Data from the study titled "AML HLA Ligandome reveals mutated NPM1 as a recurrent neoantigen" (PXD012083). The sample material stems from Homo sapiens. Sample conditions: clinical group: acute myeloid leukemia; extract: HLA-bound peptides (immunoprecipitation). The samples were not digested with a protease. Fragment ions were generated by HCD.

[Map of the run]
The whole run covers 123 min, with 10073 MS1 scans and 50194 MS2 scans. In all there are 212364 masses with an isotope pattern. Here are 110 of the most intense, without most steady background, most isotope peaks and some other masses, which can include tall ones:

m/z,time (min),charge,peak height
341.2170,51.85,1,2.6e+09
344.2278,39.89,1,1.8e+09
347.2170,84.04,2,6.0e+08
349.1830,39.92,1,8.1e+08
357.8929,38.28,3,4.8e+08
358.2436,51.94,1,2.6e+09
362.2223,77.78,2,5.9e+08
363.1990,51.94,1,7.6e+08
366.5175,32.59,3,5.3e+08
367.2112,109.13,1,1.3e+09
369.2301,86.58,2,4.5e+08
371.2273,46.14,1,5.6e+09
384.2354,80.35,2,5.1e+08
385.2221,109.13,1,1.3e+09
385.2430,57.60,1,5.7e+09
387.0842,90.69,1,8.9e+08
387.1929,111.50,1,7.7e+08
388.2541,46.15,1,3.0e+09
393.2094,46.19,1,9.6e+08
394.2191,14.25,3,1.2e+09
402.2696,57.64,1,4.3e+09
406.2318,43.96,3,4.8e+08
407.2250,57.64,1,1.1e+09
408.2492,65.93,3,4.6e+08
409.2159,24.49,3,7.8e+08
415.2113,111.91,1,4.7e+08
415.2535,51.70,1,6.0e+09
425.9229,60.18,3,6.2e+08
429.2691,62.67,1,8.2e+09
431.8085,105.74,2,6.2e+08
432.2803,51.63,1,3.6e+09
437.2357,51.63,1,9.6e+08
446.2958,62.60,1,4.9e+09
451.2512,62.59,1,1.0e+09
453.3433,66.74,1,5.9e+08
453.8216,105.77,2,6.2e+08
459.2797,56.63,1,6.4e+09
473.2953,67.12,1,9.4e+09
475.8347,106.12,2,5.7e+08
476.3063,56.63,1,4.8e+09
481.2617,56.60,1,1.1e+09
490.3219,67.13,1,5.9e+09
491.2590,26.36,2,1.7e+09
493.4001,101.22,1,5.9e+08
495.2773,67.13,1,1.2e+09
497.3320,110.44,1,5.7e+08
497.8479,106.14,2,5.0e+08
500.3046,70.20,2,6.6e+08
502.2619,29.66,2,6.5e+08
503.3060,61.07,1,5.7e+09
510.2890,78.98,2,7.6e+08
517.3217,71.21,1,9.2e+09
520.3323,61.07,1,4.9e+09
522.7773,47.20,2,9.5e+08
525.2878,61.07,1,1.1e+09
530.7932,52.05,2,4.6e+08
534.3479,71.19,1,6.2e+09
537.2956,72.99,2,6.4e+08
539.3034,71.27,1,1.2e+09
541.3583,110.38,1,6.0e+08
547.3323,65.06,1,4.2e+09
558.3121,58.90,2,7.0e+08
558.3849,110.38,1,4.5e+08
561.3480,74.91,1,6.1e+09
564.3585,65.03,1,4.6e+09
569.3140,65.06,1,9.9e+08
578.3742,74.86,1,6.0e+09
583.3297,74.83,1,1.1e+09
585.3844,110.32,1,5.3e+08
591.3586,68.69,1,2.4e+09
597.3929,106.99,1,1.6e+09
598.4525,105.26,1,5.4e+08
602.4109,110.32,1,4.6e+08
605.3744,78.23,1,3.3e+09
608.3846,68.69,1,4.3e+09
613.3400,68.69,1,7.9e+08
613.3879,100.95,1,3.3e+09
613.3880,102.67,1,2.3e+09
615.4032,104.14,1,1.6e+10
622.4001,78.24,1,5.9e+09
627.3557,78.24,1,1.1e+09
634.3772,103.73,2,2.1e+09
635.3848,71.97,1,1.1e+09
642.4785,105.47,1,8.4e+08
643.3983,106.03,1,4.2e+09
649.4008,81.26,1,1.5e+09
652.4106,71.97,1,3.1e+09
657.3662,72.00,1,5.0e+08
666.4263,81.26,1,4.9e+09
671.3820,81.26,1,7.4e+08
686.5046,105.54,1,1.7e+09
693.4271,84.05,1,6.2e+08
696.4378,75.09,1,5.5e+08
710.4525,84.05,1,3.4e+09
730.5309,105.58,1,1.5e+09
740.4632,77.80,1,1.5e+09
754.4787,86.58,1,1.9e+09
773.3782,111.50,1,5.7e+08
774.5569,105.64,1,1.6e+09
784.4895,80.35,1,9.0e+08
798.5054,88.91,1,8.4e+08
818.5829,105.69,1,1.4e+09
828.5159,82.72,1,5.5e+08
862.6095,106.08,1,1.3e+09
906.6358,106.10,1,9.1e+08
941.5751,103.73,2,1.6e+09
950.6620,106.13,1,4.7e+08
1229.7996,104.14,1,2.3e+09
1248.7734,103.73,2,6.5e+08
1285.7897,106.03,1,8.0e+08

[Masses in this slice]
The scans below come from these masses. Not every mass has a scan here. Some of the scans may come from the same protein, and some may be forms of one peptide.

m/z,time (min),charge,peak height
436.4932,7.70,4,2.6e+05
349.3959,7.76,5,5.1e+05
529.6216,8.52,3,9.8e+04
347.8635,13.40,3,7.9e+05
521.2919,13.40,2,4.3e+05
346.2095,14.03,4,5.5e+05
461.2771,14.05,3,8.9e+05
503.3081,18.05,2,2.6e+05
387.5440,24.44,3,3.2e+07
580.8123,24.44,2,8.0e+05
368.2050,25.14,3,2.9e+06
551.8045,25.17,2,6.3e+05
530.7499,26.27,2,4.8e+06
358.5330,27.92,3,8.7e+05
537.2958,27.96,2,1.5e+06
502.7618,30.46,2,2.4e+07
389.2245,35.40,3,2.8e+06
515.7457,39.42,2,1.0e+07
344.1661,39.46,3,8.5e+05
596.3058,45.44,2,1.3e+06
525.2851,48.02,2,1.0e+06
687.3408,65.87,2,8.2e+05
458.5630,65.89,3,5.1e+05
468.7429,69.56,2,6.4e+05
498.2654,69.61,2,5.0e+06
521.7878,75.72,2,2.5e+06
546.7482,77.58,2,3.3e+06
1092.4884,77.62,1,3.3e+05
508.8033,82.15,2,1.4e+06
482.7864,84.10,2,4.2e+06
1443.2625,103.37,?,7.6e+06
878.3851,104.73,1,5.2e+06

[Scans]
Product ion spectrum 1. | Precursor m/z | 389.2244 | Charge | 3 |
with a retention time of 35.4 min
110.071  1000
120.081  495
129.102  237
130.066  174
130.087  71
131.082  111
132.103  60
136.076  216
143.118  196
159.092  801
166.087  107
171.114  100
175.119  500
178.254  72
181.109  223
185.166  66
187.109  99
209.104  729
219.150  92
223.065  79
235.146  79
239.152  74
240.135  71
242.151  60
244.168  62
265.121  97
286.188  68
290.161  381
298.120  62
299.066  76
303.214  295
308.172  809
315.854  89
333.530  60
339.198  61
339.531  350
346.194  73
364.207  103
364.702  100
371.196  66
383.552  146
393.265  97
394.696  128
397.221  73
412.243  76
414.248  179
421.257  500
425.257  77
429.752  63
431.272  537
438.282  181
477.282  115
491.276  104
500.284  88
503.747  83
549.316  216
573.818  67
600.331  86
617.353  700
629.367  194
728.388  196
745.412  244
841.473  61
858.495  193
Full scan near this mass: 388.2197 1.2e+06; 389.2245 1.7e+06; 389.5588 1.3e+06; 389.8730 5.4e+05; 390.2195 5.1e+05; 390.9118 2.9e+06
Possible identities:
#1 HAVLQWQKR [0.99]
From: ATP-dependent RNA helicase DDX24 (DDX24, Q9GZR7)
Peak annotations: y1 +R 175.119; y2 +K 303.214; y3 +Q 431.272; y4 +W 617.353; y5 +Q 745.412; y6 +L 858.495; y6²⁺ 429.752; b2 +HA 209.104; b3 +V 308.172; b4 +L 421.257; b5 +Q 549.316; y2-NH3 286.188; y3-NH3 414.248; y4-NH3 600.331; y5-NH3 728.388; y6-NH3 841.473; b3-H2O 290.161; a2 181.109; a4 393.265; precursor-NH3³⁺ 383.552; AV-CO internal 143.118; AV internal 171.114; LQ internal 242.151; imm H 110.071; imm W 159.092

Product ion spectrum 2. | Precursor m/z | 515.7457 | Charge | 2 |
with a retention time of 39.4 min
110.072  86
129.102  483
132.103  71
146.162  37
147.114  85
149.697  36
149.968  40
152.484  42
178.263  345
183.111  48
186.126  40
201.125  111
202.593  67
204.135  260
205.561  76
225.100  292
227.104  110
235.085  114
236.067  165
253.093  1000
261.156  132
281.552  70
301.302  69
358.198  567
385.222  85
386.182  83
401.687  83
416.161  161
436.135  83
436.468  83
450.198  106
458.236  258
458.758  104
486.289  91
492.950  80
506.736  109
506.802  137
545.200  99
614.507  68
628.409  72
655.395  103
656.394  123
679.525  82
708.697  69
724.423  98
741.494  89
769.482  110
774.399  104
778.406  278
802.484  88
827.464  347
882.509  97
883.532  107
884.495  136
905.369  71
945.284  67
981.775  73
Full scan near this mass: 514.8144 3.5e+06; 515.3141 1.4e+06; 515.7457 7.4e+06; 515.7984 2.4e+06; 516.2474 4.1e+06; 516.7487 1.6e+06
Possible identities:
#1 DHYEKPEL [0.99]
From: Protein transport protein Sec24D (SEC24D, O94855)
Peak annotations: y1 +L 132.103; y3 +PE 358.198; y4 +K 486.289; y6 +YE 778.406; y7²⁺ +H 458.236; b2 +DH 253.093; b3 +Y 416.161; b4 +E 545.200; b7²⁺ +KPE 450.198; b2-H2O 235.085; a2 225.100; precursor-H2O²⁺ 506.736; imm H 110.072

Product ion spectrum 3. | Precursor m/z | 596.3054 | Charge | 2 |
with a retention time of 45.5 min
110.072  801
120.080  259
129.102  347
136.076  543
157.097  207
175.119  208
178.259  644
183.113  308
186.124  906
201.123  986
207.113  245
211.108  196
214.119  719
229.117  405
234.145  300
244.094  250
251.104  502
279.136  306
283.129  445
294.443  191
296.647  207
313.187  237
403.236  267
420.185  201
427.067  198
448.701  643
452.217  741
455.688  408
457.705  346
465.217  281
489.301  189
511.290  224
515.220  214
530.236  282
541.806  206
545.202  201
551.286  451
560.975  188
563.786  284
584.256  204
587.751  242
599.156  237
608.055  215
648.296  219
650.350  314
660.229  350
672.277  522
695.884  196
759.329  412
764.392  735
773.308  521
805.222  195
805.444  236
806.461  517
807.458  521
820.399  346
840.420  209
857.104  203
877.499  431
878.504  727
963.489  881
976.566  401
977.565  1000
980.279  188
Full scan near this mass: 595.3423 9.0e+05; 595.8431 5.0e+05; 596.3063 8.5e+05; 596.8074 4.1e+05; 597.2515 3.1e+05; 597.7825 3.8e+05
Possible identities:
#1 EVAQNVVSMSK [0.99]
From: N-myc-interactor (NMI, Q13287)
Peak annotations: y2 +SK 234.145; y4 +SM 452.217; y5 +V 551.286; y6 +V 650.350; y7 +N 764.392; y9 +AQ 963.489; b2 +EV 229.117; y1-H2O 129.102; b2-H2O 211.108; a2 201.123; NVV internal 313.187

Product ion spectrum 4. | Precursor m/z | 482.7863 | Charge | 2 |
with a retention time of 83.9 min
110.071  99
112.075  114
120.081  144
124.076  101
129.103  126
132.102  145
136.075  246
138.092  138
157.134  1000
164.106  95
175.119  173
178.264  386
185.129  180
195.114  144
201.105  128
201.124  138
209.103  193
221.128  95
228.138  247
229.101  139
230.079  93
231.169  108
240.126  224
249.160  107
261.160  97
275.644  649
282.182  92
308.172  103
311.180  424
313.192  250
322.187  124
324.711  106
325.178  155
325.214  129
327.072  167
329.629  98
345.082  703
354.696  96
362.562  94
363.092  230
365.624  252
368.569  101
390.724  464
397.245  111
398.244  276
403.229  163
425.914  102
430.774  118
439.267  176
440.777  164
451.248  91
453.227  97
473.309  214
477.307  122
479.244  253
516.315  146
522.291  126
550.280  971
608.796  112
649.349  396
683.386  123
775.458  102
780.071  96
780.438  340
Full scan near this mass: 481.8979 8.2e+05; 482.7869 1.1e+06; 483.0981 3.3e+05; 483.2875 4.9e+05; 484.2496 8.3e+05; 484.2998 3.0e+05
Possible identities:
#1 AIPMIHAVL [0.65]
From: ATP-dependent RNA helicase DDX24 (DDX24, Q9GZR7), if the peptide is right
Peak annotations: y1 +L 132.102; y2 +V 231.169; y4 +HA 439.267; y6 +MI 683.386; y7 +P 780.438; y7²⁺ 390.724; b2 +AI 185.129; b3 +P 282.182; a2 157.134; HAV internal 308.172; IHA internal 322.187; MIHA internal 453.227; PMIH internal 479.244; PMIHA internal 550.280; PMIHAV internal 649.349; imm H 110.071

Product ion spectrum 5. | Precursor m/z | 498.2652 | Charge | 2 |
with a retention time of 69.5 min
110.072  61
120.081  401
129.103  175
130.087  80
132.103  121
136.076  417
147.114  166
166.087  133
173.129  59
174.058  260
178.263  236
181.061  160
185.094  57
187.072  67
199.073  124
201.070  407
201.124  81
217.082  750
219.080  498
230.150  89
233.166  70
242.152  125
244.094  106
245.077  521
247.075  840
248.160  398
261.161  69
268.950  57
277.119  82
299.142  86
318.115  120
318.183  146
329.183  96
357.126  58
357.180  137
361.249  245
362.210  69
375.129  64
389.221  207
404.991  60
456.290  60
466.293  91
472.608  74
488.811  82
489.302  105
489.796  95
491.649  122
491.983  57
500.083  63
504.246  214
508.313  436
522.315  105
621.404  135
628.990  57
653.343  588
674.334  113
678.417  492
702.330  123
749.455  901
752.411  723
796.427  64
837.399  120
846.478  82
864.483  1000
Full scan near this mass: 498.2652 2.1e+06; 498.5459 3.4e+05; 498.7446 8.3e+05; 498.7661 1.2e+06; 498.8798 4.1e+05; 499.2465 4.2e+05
Possible identities:
#1 MDAGIFITK [0.99]
From: Phosphatidylinositol-3,5-bisphosphate 3-phosphatase MTMR8 (MTMR8, Q96EF0)
Peak annotations: y1 +K 147.114; y2 +T 248.160; y3 +I 361.249; y4 +F 508.313; y5 +I 621.404; y6 +G 678.417; y7 +A 749.455; y8 +D 864.483; b2 +MD 247.075; b3 +A 318.115; b4 +G 375.129; y1-H2O 129.103; y1-NH3 130.087; y2-H2O 230.150; y8-H2O 846.478; b4-H2O 357.126; a2 219.080; DA internal 187.072; IF-CO internal 233.166; AGI internal 242.152; DAG internal 244.094; IF internal 261.161; GIF internal 318.183; FIT internal 362.210; AGIF internal 389.221; imm F 120.081

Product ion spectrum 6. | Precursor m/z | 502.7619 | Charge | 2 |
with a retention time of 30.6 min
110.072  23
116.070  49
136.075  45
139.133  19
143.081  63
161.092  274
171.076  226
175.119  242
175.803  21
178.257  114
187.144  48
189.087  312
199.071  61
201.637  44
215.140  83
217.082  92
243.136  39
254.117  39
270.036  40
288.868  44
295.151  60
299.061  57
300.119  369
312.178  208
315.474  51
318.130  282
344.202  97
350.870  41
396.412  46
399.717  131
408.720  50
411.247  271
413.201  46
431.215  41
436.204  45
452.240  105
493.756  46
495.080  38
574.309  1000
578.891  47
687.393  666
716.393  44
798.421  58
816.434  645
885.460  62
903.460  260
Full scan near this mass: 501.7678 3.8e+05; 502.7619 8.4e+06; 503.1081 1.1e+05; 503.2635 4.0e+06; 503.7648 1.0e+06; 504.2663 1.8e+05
Possible identities:
#1 TSEIYVHR [0.99]
From: ATP-dependent RNA helicase DDX24 (DDX24, Q9GZR7)
Peak annotations: y1 +R 175.119; y2 +H 312.178; y3 +V 411.247; y4 +Y 574.309; y5 +I 687.393; y5²⁺ 344.202; y6 +E 816.434; y6²⁺ 408.720; y7 +S 903.460; y7²⁺ 452.240; b2 +TS 189.087; b3 +E 318.130; b4 +I 431.215; y2-NH3 295.151; y6-H2O 798.421; y6-H2O²⁺ 399.717; y7-H2O 885.460; b2-H2O 171.076; b3-H2O 300.119; b4-H2O 413.201; a2 161.092; precursor-H2O²⁺ 493.756; SE-H2O internal 199.071; EI-CO internal 215.140; SE internal 217.082; EI internal 243.136; imm H 110.072; imm Y 136.075

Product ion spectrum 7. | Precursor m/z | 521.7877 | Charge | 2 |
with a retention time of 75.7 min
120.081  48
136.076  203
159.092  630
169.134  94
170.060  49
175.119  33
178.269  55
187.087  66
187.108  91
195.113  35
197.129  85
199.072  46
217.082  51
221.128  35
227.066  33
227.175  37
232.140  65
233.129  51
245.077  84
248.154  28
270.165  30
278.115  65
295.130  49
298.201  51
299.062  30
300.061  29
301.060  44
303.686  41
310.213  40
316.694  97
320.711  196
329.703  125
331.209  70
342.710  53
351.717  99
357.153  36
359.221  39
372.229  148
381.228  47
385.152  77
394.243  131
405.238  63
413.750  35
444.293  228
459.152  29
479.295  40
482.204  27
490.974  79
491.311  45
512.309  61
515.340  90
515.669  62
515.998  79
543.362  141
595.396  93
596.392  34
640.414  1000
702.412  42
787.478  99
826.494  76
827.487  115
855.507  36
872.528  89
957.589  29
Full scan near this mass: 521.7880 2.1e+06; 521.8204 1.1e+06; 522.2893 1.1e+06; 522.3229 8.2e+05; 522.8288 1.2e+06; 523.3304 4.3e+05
Possible identities:
#1 ESWPVLVGR [0.99]
From: Lysine-specific demethylase 3A (KDM3A, Q9Y4C1)
Peak annotations: y1 +R 175.119; y2 +G 232.140; y3 +V 331.209; y4 +L 444.293; y5 +V 543.362; y6 +P 640.414; y6²⁺ 320.711; y7 +W 826.494; y7²⁺ 413.750; b2 +ES 217.082; y7-NH3²⁺ 405.238; b2-H2O 199.072; b3-H2O 385.152; b4-H2O 482.204; PV-CO internal 169.134; PV internal 197.129; PVL internal 310.213; imm W 159.092

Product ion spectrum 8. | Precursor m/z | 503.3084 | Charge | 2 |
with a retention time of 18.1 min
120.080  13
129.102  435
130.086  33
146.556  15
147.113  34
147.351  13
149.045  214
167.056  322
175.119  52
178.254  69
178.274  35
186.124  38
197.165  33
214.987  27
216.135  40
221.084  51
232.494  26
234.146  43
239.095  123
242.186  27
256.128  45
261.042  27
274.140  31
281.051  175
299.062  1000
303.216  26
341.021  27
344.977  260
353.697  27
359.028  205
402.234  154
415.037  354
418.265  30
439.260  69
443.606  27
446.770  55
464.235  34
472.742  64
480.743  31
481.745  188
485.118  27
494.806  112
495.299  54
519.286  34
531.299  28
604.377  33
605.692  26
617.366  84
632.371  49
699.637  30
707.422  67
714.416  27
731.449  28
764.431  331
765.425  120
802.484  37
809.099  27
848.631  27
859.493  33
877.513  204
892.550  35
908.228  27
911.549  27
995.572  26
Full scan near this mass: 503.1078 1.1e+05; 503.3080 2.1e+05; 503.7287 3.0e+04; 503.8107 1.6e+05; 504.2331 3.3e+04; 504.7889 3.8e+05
Possible identities:
#1 KLFSKPASK [0.99]
From: Lysine-specific demethylase 3A (KDM3A, Q9Y4C1)
Peak annotations: y1 +K 147.113; y2 +S 234.146; y4 +PA 402.234; y6 +SK 617.366; y7 +F 764.431; y8 +L 877.513; y8²⁺ 439.260; b2 +KL 242.186; b5 +FSK 604.377; b8 +PAS 859.493; y1-H2O 129.102; y1-NH3 130.086; y2-H2O 216.135; imm F 120.080

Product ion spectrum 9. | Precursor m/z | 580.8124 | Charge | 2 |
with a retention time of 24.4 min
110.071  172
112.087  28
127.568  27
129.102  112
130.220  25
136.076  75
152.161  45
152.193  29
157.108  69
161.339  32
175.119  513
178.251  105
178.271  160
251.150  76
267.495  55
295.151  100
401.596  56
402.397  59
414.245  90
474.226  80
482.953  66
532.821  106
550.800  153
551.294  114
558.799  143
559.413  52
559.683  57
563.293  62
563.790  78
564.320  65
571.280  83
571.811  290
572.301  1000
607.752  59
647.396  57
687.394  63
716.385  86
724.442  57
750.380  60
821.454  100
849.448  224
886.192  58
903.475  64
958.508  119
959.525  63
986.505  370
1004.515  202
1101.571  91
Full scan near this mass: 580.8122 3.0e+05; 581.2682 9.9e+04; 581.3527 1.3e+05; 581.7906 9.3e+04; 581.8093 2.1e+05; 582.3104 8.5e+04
Compared with scan 6, the neutral mass is about 156.10 Da heavier. Shared peaks include scan 6's y1, y5 and y7. Moved by the same mass: scan 6's b3 to 474.226 (b4 here).
Possible identities:
#1 RTSEIYVHR [0.99]
From: ATP-dependent RNA helicase DDX24 (DDX24, Q9GZR7)
Peak annotations: y1 +R 175.119; y5 687.394; y7 +SE 903.475; y8 +T 1004.515; b4 474.226; b6 +IY 750.380; b7 +V 849.448; b8 +H 986.505; y1-H2O 157.108; y2-NH3 295.151; a7 821.454; a8 958.508; precursor-H2O²⁺ 571.811; precursor-NH3²⁺ 572.301; imm H 110.071; imm R-NH3 112.087; imm Y 136.076

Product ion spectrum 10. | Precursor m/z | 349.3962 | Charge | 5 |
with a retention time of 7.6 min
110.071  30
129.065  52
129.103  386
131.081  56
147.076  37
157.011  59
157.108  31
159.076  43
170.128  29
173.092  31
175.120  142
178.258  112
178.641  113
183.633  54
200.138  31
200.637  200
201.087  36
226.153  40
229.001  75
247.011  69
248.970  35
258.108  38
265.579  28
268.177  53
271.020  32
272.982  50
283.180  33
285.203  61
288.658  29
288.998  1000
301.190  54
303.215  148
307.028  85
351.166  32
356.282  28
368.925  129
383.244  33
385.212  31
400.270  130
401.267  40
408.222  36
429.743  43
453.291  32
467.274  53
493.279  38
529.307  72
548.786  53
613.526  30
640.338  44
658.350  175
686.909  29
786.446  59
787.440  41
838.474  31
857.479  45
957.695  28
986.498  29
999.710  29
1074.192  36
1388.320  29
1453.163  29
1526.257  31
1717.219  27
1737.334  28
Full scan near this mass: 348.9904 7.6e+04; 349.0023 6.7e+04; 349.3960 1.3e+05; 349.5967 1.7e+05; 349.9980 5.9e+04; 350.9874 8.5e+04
Possible identities:
#1 RKVSSAEGAAKEEPKR [0.99]
From: Non-histone chromosomal protein HMG-14 (HMGN1, P05114)
Peak annotations: y1 +R 175.120; y2 +K 303.215; y3 +P 400.270; y3²⁺ 200.637; y4 +E 529.307; y5 +E 658.350; y6 +K 786.446; y7 +A 857.479; y9²⁺ +GA 493.279; b2 +RK 285.203; b8²⁺ 408.222; y1-H2O 157.108; y3-NH3 383.244; y5-H2O 640.338; y6-NH3²⁺ 385.212; y10-H2O²⁺ 548.786; b2-NH3 268.177; b3-H2O²⁺ 183.633; b4-H2O 453.291; a3 356.282; AEG internal 258.108

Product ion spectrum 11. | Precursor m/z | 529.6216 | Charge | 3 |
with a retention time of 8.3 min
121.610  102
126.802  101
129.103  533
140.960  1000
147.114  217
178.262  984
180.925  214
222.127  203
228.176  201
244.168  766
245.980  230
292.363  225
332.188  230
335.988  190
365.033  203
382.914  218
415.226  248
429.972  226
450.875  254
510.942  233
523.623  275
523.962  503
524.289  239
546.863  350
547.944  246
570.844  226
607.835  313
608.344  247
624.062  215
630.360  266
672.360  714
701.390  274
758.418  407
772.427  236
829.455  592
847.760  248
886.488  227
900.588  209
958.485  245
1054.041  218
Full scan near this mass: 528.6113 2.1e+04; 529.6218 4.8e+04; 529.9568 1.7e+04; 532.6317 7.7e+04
Relative to scan 10, this peptide measures about 156.10 Da lighter. Moved by the same mass, divided by the ion's charge: that scan's y2 to 147.114 (y1 here), y3 to 244.168 (y2 here), y6 to 630.360 (y5 here), y7 to 701.390 (y6 here), y9²⁺ to 415.226 (y8²⁺ here).
Possible identities:
#1 RKVSSAEGAAKEEPK [0.99]
From: Non-histone chromosomal protein HMG-14 (HMGN1, P05114)
Peak annotations: y1 +K 147.114; y2 +P 244.168; y5 +KEE 630.360; y6 +A 701.390; y7 +A 772.427; y8 +G 829.455; y8²⁺ 415.226; y9 +E 958.485; b7 758.418; b9 +GA 886.488; b12²⁺ +AKE 607.835; b13²⁺ +E 672.360; y1-H2O 129.103; precursor-H2O³⁺ 523.623; precursor-H2O³⁺+i 523.962

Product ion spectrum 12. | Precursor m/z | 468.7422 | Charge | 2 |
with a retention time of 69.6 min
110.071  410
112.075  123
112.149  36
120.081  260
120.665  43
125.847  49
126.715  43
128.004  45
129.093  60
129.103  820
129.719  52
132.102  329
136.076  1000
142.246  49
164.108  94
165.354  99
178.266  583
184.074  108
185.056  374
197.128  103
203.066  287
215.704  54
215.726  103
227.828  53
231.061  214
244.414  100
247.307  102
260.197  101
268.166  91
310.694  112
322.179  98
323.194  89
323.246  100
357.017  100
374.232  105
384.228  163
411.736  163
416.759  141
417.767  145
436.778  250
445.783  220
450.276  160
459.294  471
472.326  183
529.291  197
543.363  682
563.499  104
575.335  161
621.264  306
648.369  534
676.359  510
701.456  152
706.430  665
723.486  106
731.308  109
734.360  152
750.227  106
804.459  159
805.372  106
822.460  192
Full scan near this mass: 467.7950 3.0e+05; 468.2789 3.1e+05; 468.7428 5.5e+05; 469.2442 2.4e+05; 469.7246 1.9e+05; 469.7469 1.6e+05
Possible identities:
#1 DDYARIAL [0.99]
From: E3 ubiquitin-protein ligase HERC2 (HERC2, O95714)
Peak annotations: y1 +L 132.102; y4 +RIA 472.326; y5 +A 543.363; y6 +Y 706.430; b2 +DD 231.061; b5 +YAR 621.264; b6 +I 734.360; b7 +A 805.372; a2 203.066; imm Y 136.076

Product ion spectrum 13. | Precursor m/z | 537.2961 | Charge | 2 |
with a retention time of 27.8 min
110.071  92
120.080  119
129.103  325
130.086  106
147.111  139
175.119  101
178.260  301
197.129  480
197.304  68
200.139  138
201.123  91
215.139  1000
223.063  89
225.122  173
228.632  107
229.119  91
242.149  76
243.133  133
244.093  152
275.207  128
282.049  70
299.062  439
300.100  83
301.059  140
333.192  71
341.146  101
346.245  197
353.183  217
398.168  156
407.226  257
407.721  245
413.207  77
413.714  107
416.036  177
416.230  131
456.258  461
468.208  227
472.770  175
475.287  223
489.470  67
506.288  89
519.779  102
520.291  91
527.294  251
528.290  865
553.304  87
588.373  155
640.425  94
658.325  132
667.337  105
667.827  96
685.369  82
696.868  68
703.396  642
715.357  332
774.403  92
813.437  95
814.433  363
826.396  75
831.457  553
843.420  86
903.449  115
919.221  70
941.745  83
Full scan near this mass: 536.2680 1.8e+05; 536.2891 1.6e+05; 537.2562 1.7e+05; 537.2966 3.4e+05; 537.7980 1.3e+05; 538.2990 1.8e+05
Possible identities:
#1 EIQDIEAKK [0.99]
From: E3 ubiquitin-protein ligase HERC2 (HERC2, O95714)
Peak annotations: y1 +K 147.111; y2 +K 275.207; y3 +A 346.245; y4 +E 475.287; y5 +I 588.373; y6 +D 703.396; y7 +Q 831.457; y7²⁺ 416.230; y8²⁺ +I 472.770; b2 +EI 243.133; y1-H2O 129.103; y1-NH3 130.086; y7-H2O 813.437; y7-NH3 814.433; y7-H2O²⁺ 407.226; y7-NH3²⁺ 407.721; b2-H2O 225.122; b3-H2O 353.183; b4-H2O 468.208; a2 215.139; precursor-H2O²⁺ 528.290; AK internal 200.139; DI-CO internal 201.123; DI internal 229.119; IQ internal 242.149; QD internal 244.093

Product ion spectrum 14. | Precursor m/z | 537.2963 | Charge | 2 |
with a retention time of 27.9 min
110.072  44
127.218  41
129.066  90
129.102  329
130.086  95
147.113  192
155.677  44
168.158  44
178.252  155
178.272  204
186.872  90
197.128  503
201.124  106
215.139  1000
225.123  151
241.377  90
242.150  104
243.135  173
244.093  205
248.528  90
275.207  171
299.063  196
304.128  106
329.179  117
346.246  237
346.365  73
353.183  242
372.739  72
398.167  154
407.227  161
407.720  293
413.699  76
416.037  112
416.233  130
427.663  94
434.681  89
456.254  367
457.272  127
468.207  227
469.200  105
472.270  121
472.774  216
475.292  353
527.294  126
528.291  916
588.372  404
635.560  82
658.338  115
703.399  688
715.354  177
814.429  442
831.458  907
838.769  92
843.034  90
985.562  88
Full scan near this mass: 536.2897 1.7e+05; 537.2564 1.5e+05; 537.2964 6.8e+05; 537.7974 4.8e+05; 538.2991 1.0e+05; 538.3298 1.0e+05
Same precursor as scan 13 and at about the same time. The peaks in common include scan 13's y2, y3, y4, y5, y6, y7, y7²⁺ and y8²⁺.
Possible identities:
#1 EIQDIEAKK [0.99]
From: E3 ubiquitin-protein ligase HERC2 (HERC2, O95714)
Peak annotations: y1 +K 147.113; y2 +K 275.207; y3 +A 346.246; y4 +E 475.292; y5 +I 588.372; y6 +D 703.399; y7 +Q 831.458; y7²⁺ 416.233; y8²⁺ +I 472.774; b2 +EI 243.135; y1-H2O 129.102; y1-NH3 130.086; y4-H2O 457.272; y7-NH3 814.429; y7-H2O²⁺ 407.227; y7-NH3²⁺ 407.720; b2-H2O 225.123; b3-H2O 353.183; b4-H2O 468.207; a2 215.139; precursor-H2O²⁺ 528.291; IQ internal 242.150; QD internal 244.093

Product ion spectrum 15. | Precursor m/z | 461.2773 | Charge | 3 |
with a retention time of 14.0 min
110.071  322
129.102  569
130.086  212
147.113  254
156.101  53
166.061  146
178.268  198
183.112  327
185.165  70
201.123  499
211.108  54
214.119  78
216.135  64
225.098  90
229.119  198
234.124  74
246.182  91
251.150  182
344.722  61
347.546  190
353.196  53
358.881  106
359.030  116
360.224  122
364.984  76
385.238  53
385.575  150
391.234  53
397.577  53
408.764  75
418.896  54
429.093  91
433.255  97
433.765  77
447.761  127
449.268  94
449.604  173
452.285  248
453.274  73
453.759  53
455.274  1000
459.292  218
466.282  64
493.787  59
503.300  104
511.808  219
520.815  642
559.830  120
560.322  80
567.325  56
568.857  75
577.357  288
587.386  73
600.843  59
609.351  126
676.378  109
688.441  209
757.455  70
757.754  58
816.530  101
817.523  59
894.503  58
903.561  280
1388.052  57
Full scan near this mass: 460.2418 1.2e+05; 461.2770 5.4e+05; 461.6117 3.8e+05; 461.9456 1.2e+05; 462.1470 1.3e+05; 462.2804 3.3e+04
Possible identities:
#1 EVIHSKTKVNVK [0.99]
From: PHD finger protein 3 (PHF3, Q92576)
Peak annotations: y1 +K 147.113; y2 +V 246.182; y3 +N 360.224; y4 +V 459.292; y5 +K 587.386; y6 +T 688.441; y6²⁺ 344.722; y7 +K 816.530; y8 +S 903.561; y8²⁺ 452.285; y9²⁺ +H 520.815; y9³⁺ 347.546; y10²⁺ +I 577.357; y10³⁺ 385.238; b2 +EV 229.119; b9²⁺ 511.808; y1-H2O 129.102; y1-NH3 130.086; b2-H2O 211.108; b6-H2O 676.378; b8-NH3²⁺ 453.759; b11-H2O²⁺ 609.351; a2 201.123; precursor-H2O³⁺ 455.274; VN internal 214.119; SK internal 216.135; HS internal 225.098; IH internal 251.150; HSK internal 353.196; imm H 110.071

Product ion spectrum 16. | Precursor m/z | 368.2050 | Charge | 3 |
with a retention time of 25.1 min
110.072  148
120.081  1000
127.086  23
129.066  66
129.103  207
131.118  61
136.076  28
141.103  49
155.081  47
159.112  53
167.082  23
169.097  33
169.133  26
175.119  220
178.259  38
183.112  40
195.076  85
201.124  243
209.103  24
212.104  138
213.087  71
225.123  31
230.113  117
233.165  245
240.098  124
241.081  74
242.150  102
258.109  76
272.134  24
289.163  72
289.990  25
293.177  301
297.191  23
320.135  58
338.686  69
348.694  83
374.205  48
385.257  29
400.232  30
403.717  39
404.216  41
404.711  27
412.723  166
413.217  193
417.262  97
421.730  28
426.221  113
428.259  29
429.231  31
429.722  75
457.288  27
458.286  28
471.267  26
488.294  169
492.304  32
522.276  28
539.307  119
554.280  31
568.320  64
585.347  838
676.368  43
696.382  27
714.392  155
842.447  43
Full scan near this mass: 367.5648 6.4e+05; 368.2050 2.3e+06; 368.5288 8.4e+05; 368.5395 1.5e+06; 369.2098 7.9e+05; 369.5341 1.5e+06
Possible identities:
#1 FIQEPAKNR [0.99]
From: Protein arginine N-methyltransferase 5 (PRMT5, O14744)
Peak annotations: y1 +R 175.119; y2 +N 289.163; y3 +K 417.262; y4 +A 488.294; y5 +P 585.347; y5²⁺ 293.177; y6 +E 714.392; y7 +Q 842.447; y7²⁺ 421.730; y2-NH3 272.134; y3-NH3 400.232; y4-NH3 471.267; y5-NH3 568.320; y6-H2O 696.382; y6-H2O²⁺ 348.694; y7-H2O²⁺ 412.723; y7-NH3²⁺ 413.217; a2 233.165; PA-CO internal 141.103; PA internal 169.097; QE-CO internal 230.113; QE-H2O internal 240.098; IQ internal 242.150; QE internal 258.109; PAK internal 297.191; imm F 120.081

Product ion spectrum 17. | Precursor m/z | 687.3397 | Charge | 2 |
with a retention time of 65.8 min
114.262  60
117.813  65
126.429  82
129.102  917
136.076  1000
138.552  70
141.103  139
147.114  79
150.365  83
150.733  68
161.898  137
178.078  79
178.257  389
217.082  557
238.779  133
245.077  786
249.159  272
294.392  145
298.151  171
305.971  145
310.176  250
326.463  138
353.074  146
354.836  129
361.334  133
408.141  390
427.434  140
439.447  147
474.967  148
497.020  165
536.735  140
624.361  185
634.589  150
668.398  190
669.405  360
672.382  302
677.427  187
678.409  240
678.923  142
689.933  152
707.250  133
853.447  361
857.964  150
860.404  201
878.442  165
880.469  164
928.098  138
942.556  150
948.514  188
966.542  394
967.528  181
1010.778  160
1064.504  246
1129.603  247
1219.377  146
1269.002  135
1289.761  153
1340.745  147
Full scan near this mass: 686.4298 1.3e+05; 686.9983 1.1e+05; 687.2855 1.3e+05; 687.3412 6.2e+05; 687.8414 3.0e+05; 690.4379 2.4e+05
Possible identities:
#1 DEYLTKQWKY [0.99]
From: Methyl-CpG-binding domain protein 4 (MBD4, O95243)
Peak annotations: y2 +KY 310.176; y7 966.542; y8 +Y 1129.603; b2 +DE 245.077; b3 +Y 408.141; b8 1064.504; a2 217.082; imm Y 136.076

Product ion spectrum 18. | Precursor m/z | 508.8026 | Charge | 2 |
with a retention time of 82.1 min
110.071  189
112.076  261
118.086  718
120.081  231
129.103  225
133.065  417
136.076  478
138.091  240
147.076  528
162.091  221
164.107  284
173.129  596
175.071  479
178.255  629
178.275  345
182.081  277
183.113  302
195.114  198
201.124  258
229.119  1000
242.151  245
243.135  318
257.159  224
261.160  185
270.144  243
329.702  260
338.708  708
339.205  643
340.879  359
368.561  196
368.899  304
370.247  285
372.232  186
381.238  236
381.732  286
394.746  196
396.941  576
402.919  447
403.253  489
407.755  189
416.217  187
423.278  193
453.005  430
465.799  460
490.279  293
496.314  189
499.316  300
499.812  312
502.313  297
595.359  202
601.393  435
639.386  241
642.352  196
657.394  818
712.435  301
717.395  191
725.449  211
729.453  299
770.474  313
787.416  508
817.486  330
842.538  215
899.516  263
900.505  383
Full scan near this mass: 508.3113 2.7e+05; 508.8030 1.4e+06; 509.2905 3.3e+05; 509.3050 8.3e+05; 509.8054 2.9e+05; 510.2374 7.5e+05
Possible identities:
#1 SSLQKLLEV [0.99]
From: Phosphatidylinositol-3,5-bisphosphate 3-phosphatase MTMR8 (MTMR8, Q96EF0) (or a close relative)
Peak annotations: y1 +V 118.086; y5 601.393; y6 +Q 729.453; y7 +L 842.538; b2 +SS 175.071; b4 +LQ 416.217; b6 +KL 657.394; b7 +L 770.474; b8 +E 899.516; y2-H2O 229.119; b3-H2O 270.144; b6-H2O 639.386; a2 147.076; LQK internal 370.247

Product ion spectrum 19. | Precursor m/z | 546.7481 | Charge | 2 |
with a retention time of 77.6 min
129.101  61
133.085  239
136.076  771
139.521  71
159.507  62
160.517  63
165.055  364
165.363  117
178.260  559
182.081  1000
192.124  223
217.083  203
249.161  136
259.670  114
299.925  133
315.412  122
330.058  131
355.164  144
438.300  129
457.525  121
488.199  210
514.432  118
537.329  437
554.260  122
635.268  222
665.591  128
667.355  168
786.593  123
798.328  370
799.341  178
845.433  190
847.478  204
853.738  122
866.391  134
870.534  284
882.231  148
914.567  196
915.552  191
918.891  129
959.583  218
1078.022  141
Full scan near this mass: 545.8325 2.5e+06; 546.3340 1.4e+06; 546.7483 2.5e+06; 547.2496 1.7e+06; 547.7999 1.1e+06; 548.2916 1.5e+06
Possible identities:
#1 DEKDFYLY [0.85]
From: ATP-dependent RNA helicase DDX24 (DDX24, Q9GZR7)
Peak annotations: y1 +Y 182.081; b4 488.199; b5 +F 635.268; b6 +Y 798.328; b3-H2O 355.164; a2 217.083; KDFY internal 554.260; imm Y 136.076

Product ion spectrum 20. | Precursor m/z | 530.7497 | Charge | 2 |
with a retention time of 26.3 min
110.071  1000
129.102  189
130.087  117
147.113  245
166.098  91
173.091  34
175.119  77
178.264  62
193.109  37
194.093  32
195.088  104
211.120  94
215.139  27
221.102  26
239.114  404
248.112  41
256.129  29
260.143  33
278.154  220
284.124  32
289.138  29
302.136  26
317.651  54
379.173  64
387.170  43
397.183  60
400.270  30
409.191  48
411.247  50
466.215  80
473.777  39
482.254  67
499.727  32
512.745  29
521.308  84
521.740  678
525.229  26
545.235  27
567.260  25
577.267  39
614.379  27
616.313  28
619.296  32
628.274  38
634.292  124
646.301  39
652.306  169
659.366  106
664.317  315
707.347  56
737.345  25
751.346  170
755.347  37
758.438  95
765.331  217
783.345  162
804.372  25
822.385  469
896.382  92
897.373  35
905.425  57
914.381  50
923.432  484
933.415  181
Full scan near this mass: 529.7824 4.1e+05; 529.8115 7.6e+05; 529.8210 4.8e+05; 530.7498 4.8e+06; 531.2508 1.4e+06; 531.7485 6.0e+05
Possible identities:
#1 HTASPTGMMK [0.99]
From: Protein transport protein Sec24D (SEC24D, O94855)
Peak annotations: y1 +K 147.113; y2 +M 278.154; y3 +M 409.191; y4 +G 466.215; y5 +T 567.260; y6 +P 664.317; y7 +S 751.346; y8 +A 822.385; y9 +T 923.432; b2 +HT 239.114; b4 +AS 397.183; b7 +PTG 652.306; b8 +M 783.345; b9 +M 914.381; y1-H2O 129.102; y1-NH3 130.087; y2-H2O 260.143; y6-H2O 646.301; y8-H2O 804.372; y9-H2O 905.425; b2-H2O 221.102; b4-H2O 379.173; b6-H2O 577.267; b6-H2O²⁺ 289.138; b7-H2O 634.292; b7-H2O²⁺ 317.651; b8-H2O 765.331; b9-H2O 896.382; a2 211.120; a8 755.347; precursor-H2O²⁺ 521.740; TA internal 173.091; ASP internal 256.129; PTGM internal 387.170; imm H 110.071

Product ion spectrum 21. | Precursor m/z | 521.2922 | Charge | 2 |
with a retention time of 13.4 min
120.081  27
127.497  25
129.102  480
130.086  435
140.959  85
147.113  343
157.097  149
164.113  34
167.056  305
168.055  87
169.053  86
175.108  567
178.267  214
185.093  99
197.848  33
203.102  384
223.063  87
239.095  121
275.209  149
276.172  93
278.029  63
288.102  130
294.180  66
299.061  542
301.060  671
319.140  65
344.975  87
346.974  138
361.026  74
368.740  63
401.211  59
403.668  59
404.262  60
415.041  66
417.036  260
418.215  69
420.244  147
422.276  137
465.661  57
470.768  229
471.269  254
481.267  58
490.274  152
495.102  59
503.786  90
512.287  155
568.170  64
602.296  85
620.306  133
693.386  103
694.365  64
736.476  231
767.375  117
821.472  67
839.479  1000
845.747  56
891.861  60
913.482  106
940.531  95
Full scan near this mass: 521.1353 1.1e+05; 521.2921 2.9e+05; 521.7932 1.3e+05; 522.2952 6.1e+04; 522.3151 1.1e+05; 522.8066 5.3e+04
Possible identities:
#1 TTCSKVFKK [0.99]
From: Zinc finger protein 526 (ZNF526, Q8TF50)
Peak annotations: y1 +K 147.113; y2 +K 275.209; y3 +F 422.276; y6 +SKV 736.476; y6²⁺ 368.740; y7 +C 839.479; y7²⁺ 420.244; y8 +T 940.531; y8²⁺ 470.768; b2 +TT 203.102; b6 620.306; b7 +F 767.375; y1-H2O 129.102; y1-NH3 130.086; y7-H2O 821.472; b2-H2O 185.093; b3-H2O 288.102; b6-H2O 602.296; a2 175.108; precursor-H2O²⁺ 512.287; FK internal 276.172; CSKV internal 418.215; imm F 120.081; y8²⁺+i 471.269

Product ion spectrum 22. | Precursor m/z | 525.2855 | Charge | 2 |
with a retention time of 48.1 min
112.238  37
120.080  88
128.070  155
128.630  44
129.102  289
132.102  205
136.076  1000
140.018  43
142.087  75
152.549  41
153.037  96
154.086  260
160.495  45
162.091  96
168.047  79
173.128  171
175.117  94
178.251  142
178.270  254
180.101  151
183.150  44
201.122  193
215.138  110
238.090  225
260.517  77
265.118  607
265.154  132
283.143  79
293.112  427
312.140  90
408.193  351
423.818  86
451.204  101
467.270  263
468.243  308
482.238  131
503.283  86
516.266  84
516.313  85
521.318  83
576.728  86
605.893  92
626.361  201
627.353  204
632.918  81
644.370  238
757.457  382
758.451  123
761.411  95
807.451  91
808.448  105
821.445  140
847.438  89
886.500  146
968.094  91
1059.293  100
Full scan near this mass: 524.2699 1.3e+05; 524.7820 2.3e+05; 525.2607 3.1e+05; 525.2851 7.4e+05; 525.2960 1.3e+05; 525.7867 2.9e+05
Possible identities:
#1 YEIQKGQAL [0.99]
From: N-myc-interactor (NMI, Q13287)
Peak annotations: y1 +L 132.102; y5 516.313; y6 +Q 644.370; y7 +I 757.457; y8 +E 886.500; b2 +YE 293.112; b7 847.438; y6-NH3 627.353; a2 265.118; imm Y 136.076

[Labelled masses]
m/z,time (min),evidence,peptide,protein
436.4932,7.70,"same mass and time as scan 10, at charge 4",RKVSSAEGAAKEEPKR,HMGN1
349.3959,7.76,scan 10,RKVSSAEGAAKEEPKR,HMGN1
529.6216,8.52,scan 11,RKVSSAEGAAKEEPK,HMGN1
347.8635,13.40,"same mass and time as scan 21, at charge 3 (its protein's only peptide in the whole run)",TTCSKVFKK,ZNF526 (rests on one peptide)
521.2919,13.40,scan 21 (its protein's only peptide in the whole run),TTCSKVFKK,ZNF526 (rests on one peptide)
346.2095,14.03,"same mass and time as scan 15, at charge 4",EVIHSKTKVNVK,PHF3
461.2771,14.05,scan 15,EVIHSKTKVNVK,PHF3
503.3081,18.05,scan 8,KLFSKPASK,KDM3A
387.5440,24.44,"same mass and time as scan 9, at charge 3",RTSEIYVHR,DDX24
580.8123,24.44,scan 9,RTSEIYVHR,DDX24
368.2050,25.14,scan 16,FIQEPAKNR,PRMT5
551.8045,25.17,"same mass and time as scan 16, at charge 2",FIQEPAKNR,PRMT5
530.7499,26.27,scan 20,HTASPTGMMK,SEC24D
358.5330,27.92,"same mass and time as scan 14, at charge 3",EIQDIEAKK,HERC2
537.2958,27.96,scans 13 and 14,EIQDIEAKK,HERC2
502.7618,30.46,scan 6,TSEIYVHR,DDX24
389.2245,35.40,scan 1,HAVLQWQKR,DDX24
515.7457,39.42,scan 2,DHYEKPEL,SEC24D
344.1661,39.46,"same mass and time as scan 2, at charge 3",DHYEKPEL,SEC24D
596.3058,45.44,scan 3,EVAQNVVSMSK,NMI
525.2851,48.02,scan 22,YEIQKGQAL,NMI
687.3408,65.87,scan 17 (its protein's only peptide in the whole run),DEYLTKQWKY,MBD4 (rests on one peptide)
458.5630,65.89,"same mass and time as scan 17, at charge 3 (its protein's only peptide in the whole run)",DEYLTKQWKY,MBD4 (rests on one peptide)
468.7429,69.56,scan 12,DDYARIAL,HERC2
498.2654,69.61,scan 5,MDAGIFITK,MTMR8
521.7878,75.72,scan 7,ESWPVLVGR,KDM3A
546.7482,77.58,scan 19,DEKDFYLY,DDX24
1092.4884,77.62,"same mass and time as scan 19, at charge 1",DEKDFYLY,DDX24
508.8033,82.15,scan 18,SSLQKLLEV,MTMR8 (or a close relative)
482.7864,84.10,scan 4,AIPMIHAVL (uncertain),"DDX24, if the peptide is right"
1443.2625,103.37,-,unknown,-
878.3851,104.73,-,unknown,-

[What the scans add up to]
- Scans 1, 6, 9 and 19: 4 peptides of ATP-dependent RNA helicase DDX24 (DDX24, Q9GZR7). These scans cover residues 253-261, 573-580 and 666-674 of its 859 residues. Scan 4 may belong here too.
- Scans 2 and 20: 2 peptides of Protein transport protein Sec24D (SEC24D, O94855). These scans cover residues 34-43 and 410-417 of its 1032 residues.
- Scans 3 and 22: 2 peptides of N-myc-interactor (NMI, Q13287). These scans cover residues 98-106 and 113-123 of its 307 residues.
- Scans 5 and 18: 2 peptides of Phosphatidylinositol-3,5-bisphosphate 3-phosphatase MTMR8 (MTMR8, Q96EF0). These scans cover residues 281-289 and 317-325 of its 704 residues. 1 of the peptides could also come from a close relative.
- Scans 7 and 8: 2 peptides of Lysine-specific demethylase 3A (KDM3A, Q9Y4C1). These scans cover residues 7-15 and 759-767 of its 1321 residues.
- Scans 10 and 11: 2 peptides of Non-histone chromosomal protein HMG-14 (HMGN1, P05114). These scans cover residues 4-19 of its 100 residues.
- Scans 12, 13 and 14: 2 peptides of E3 ubiquitin-protein ligase HERC2 (HERC2, O95714). These scans cover residues 955-963 and 4794-4801 of its 4834 residues.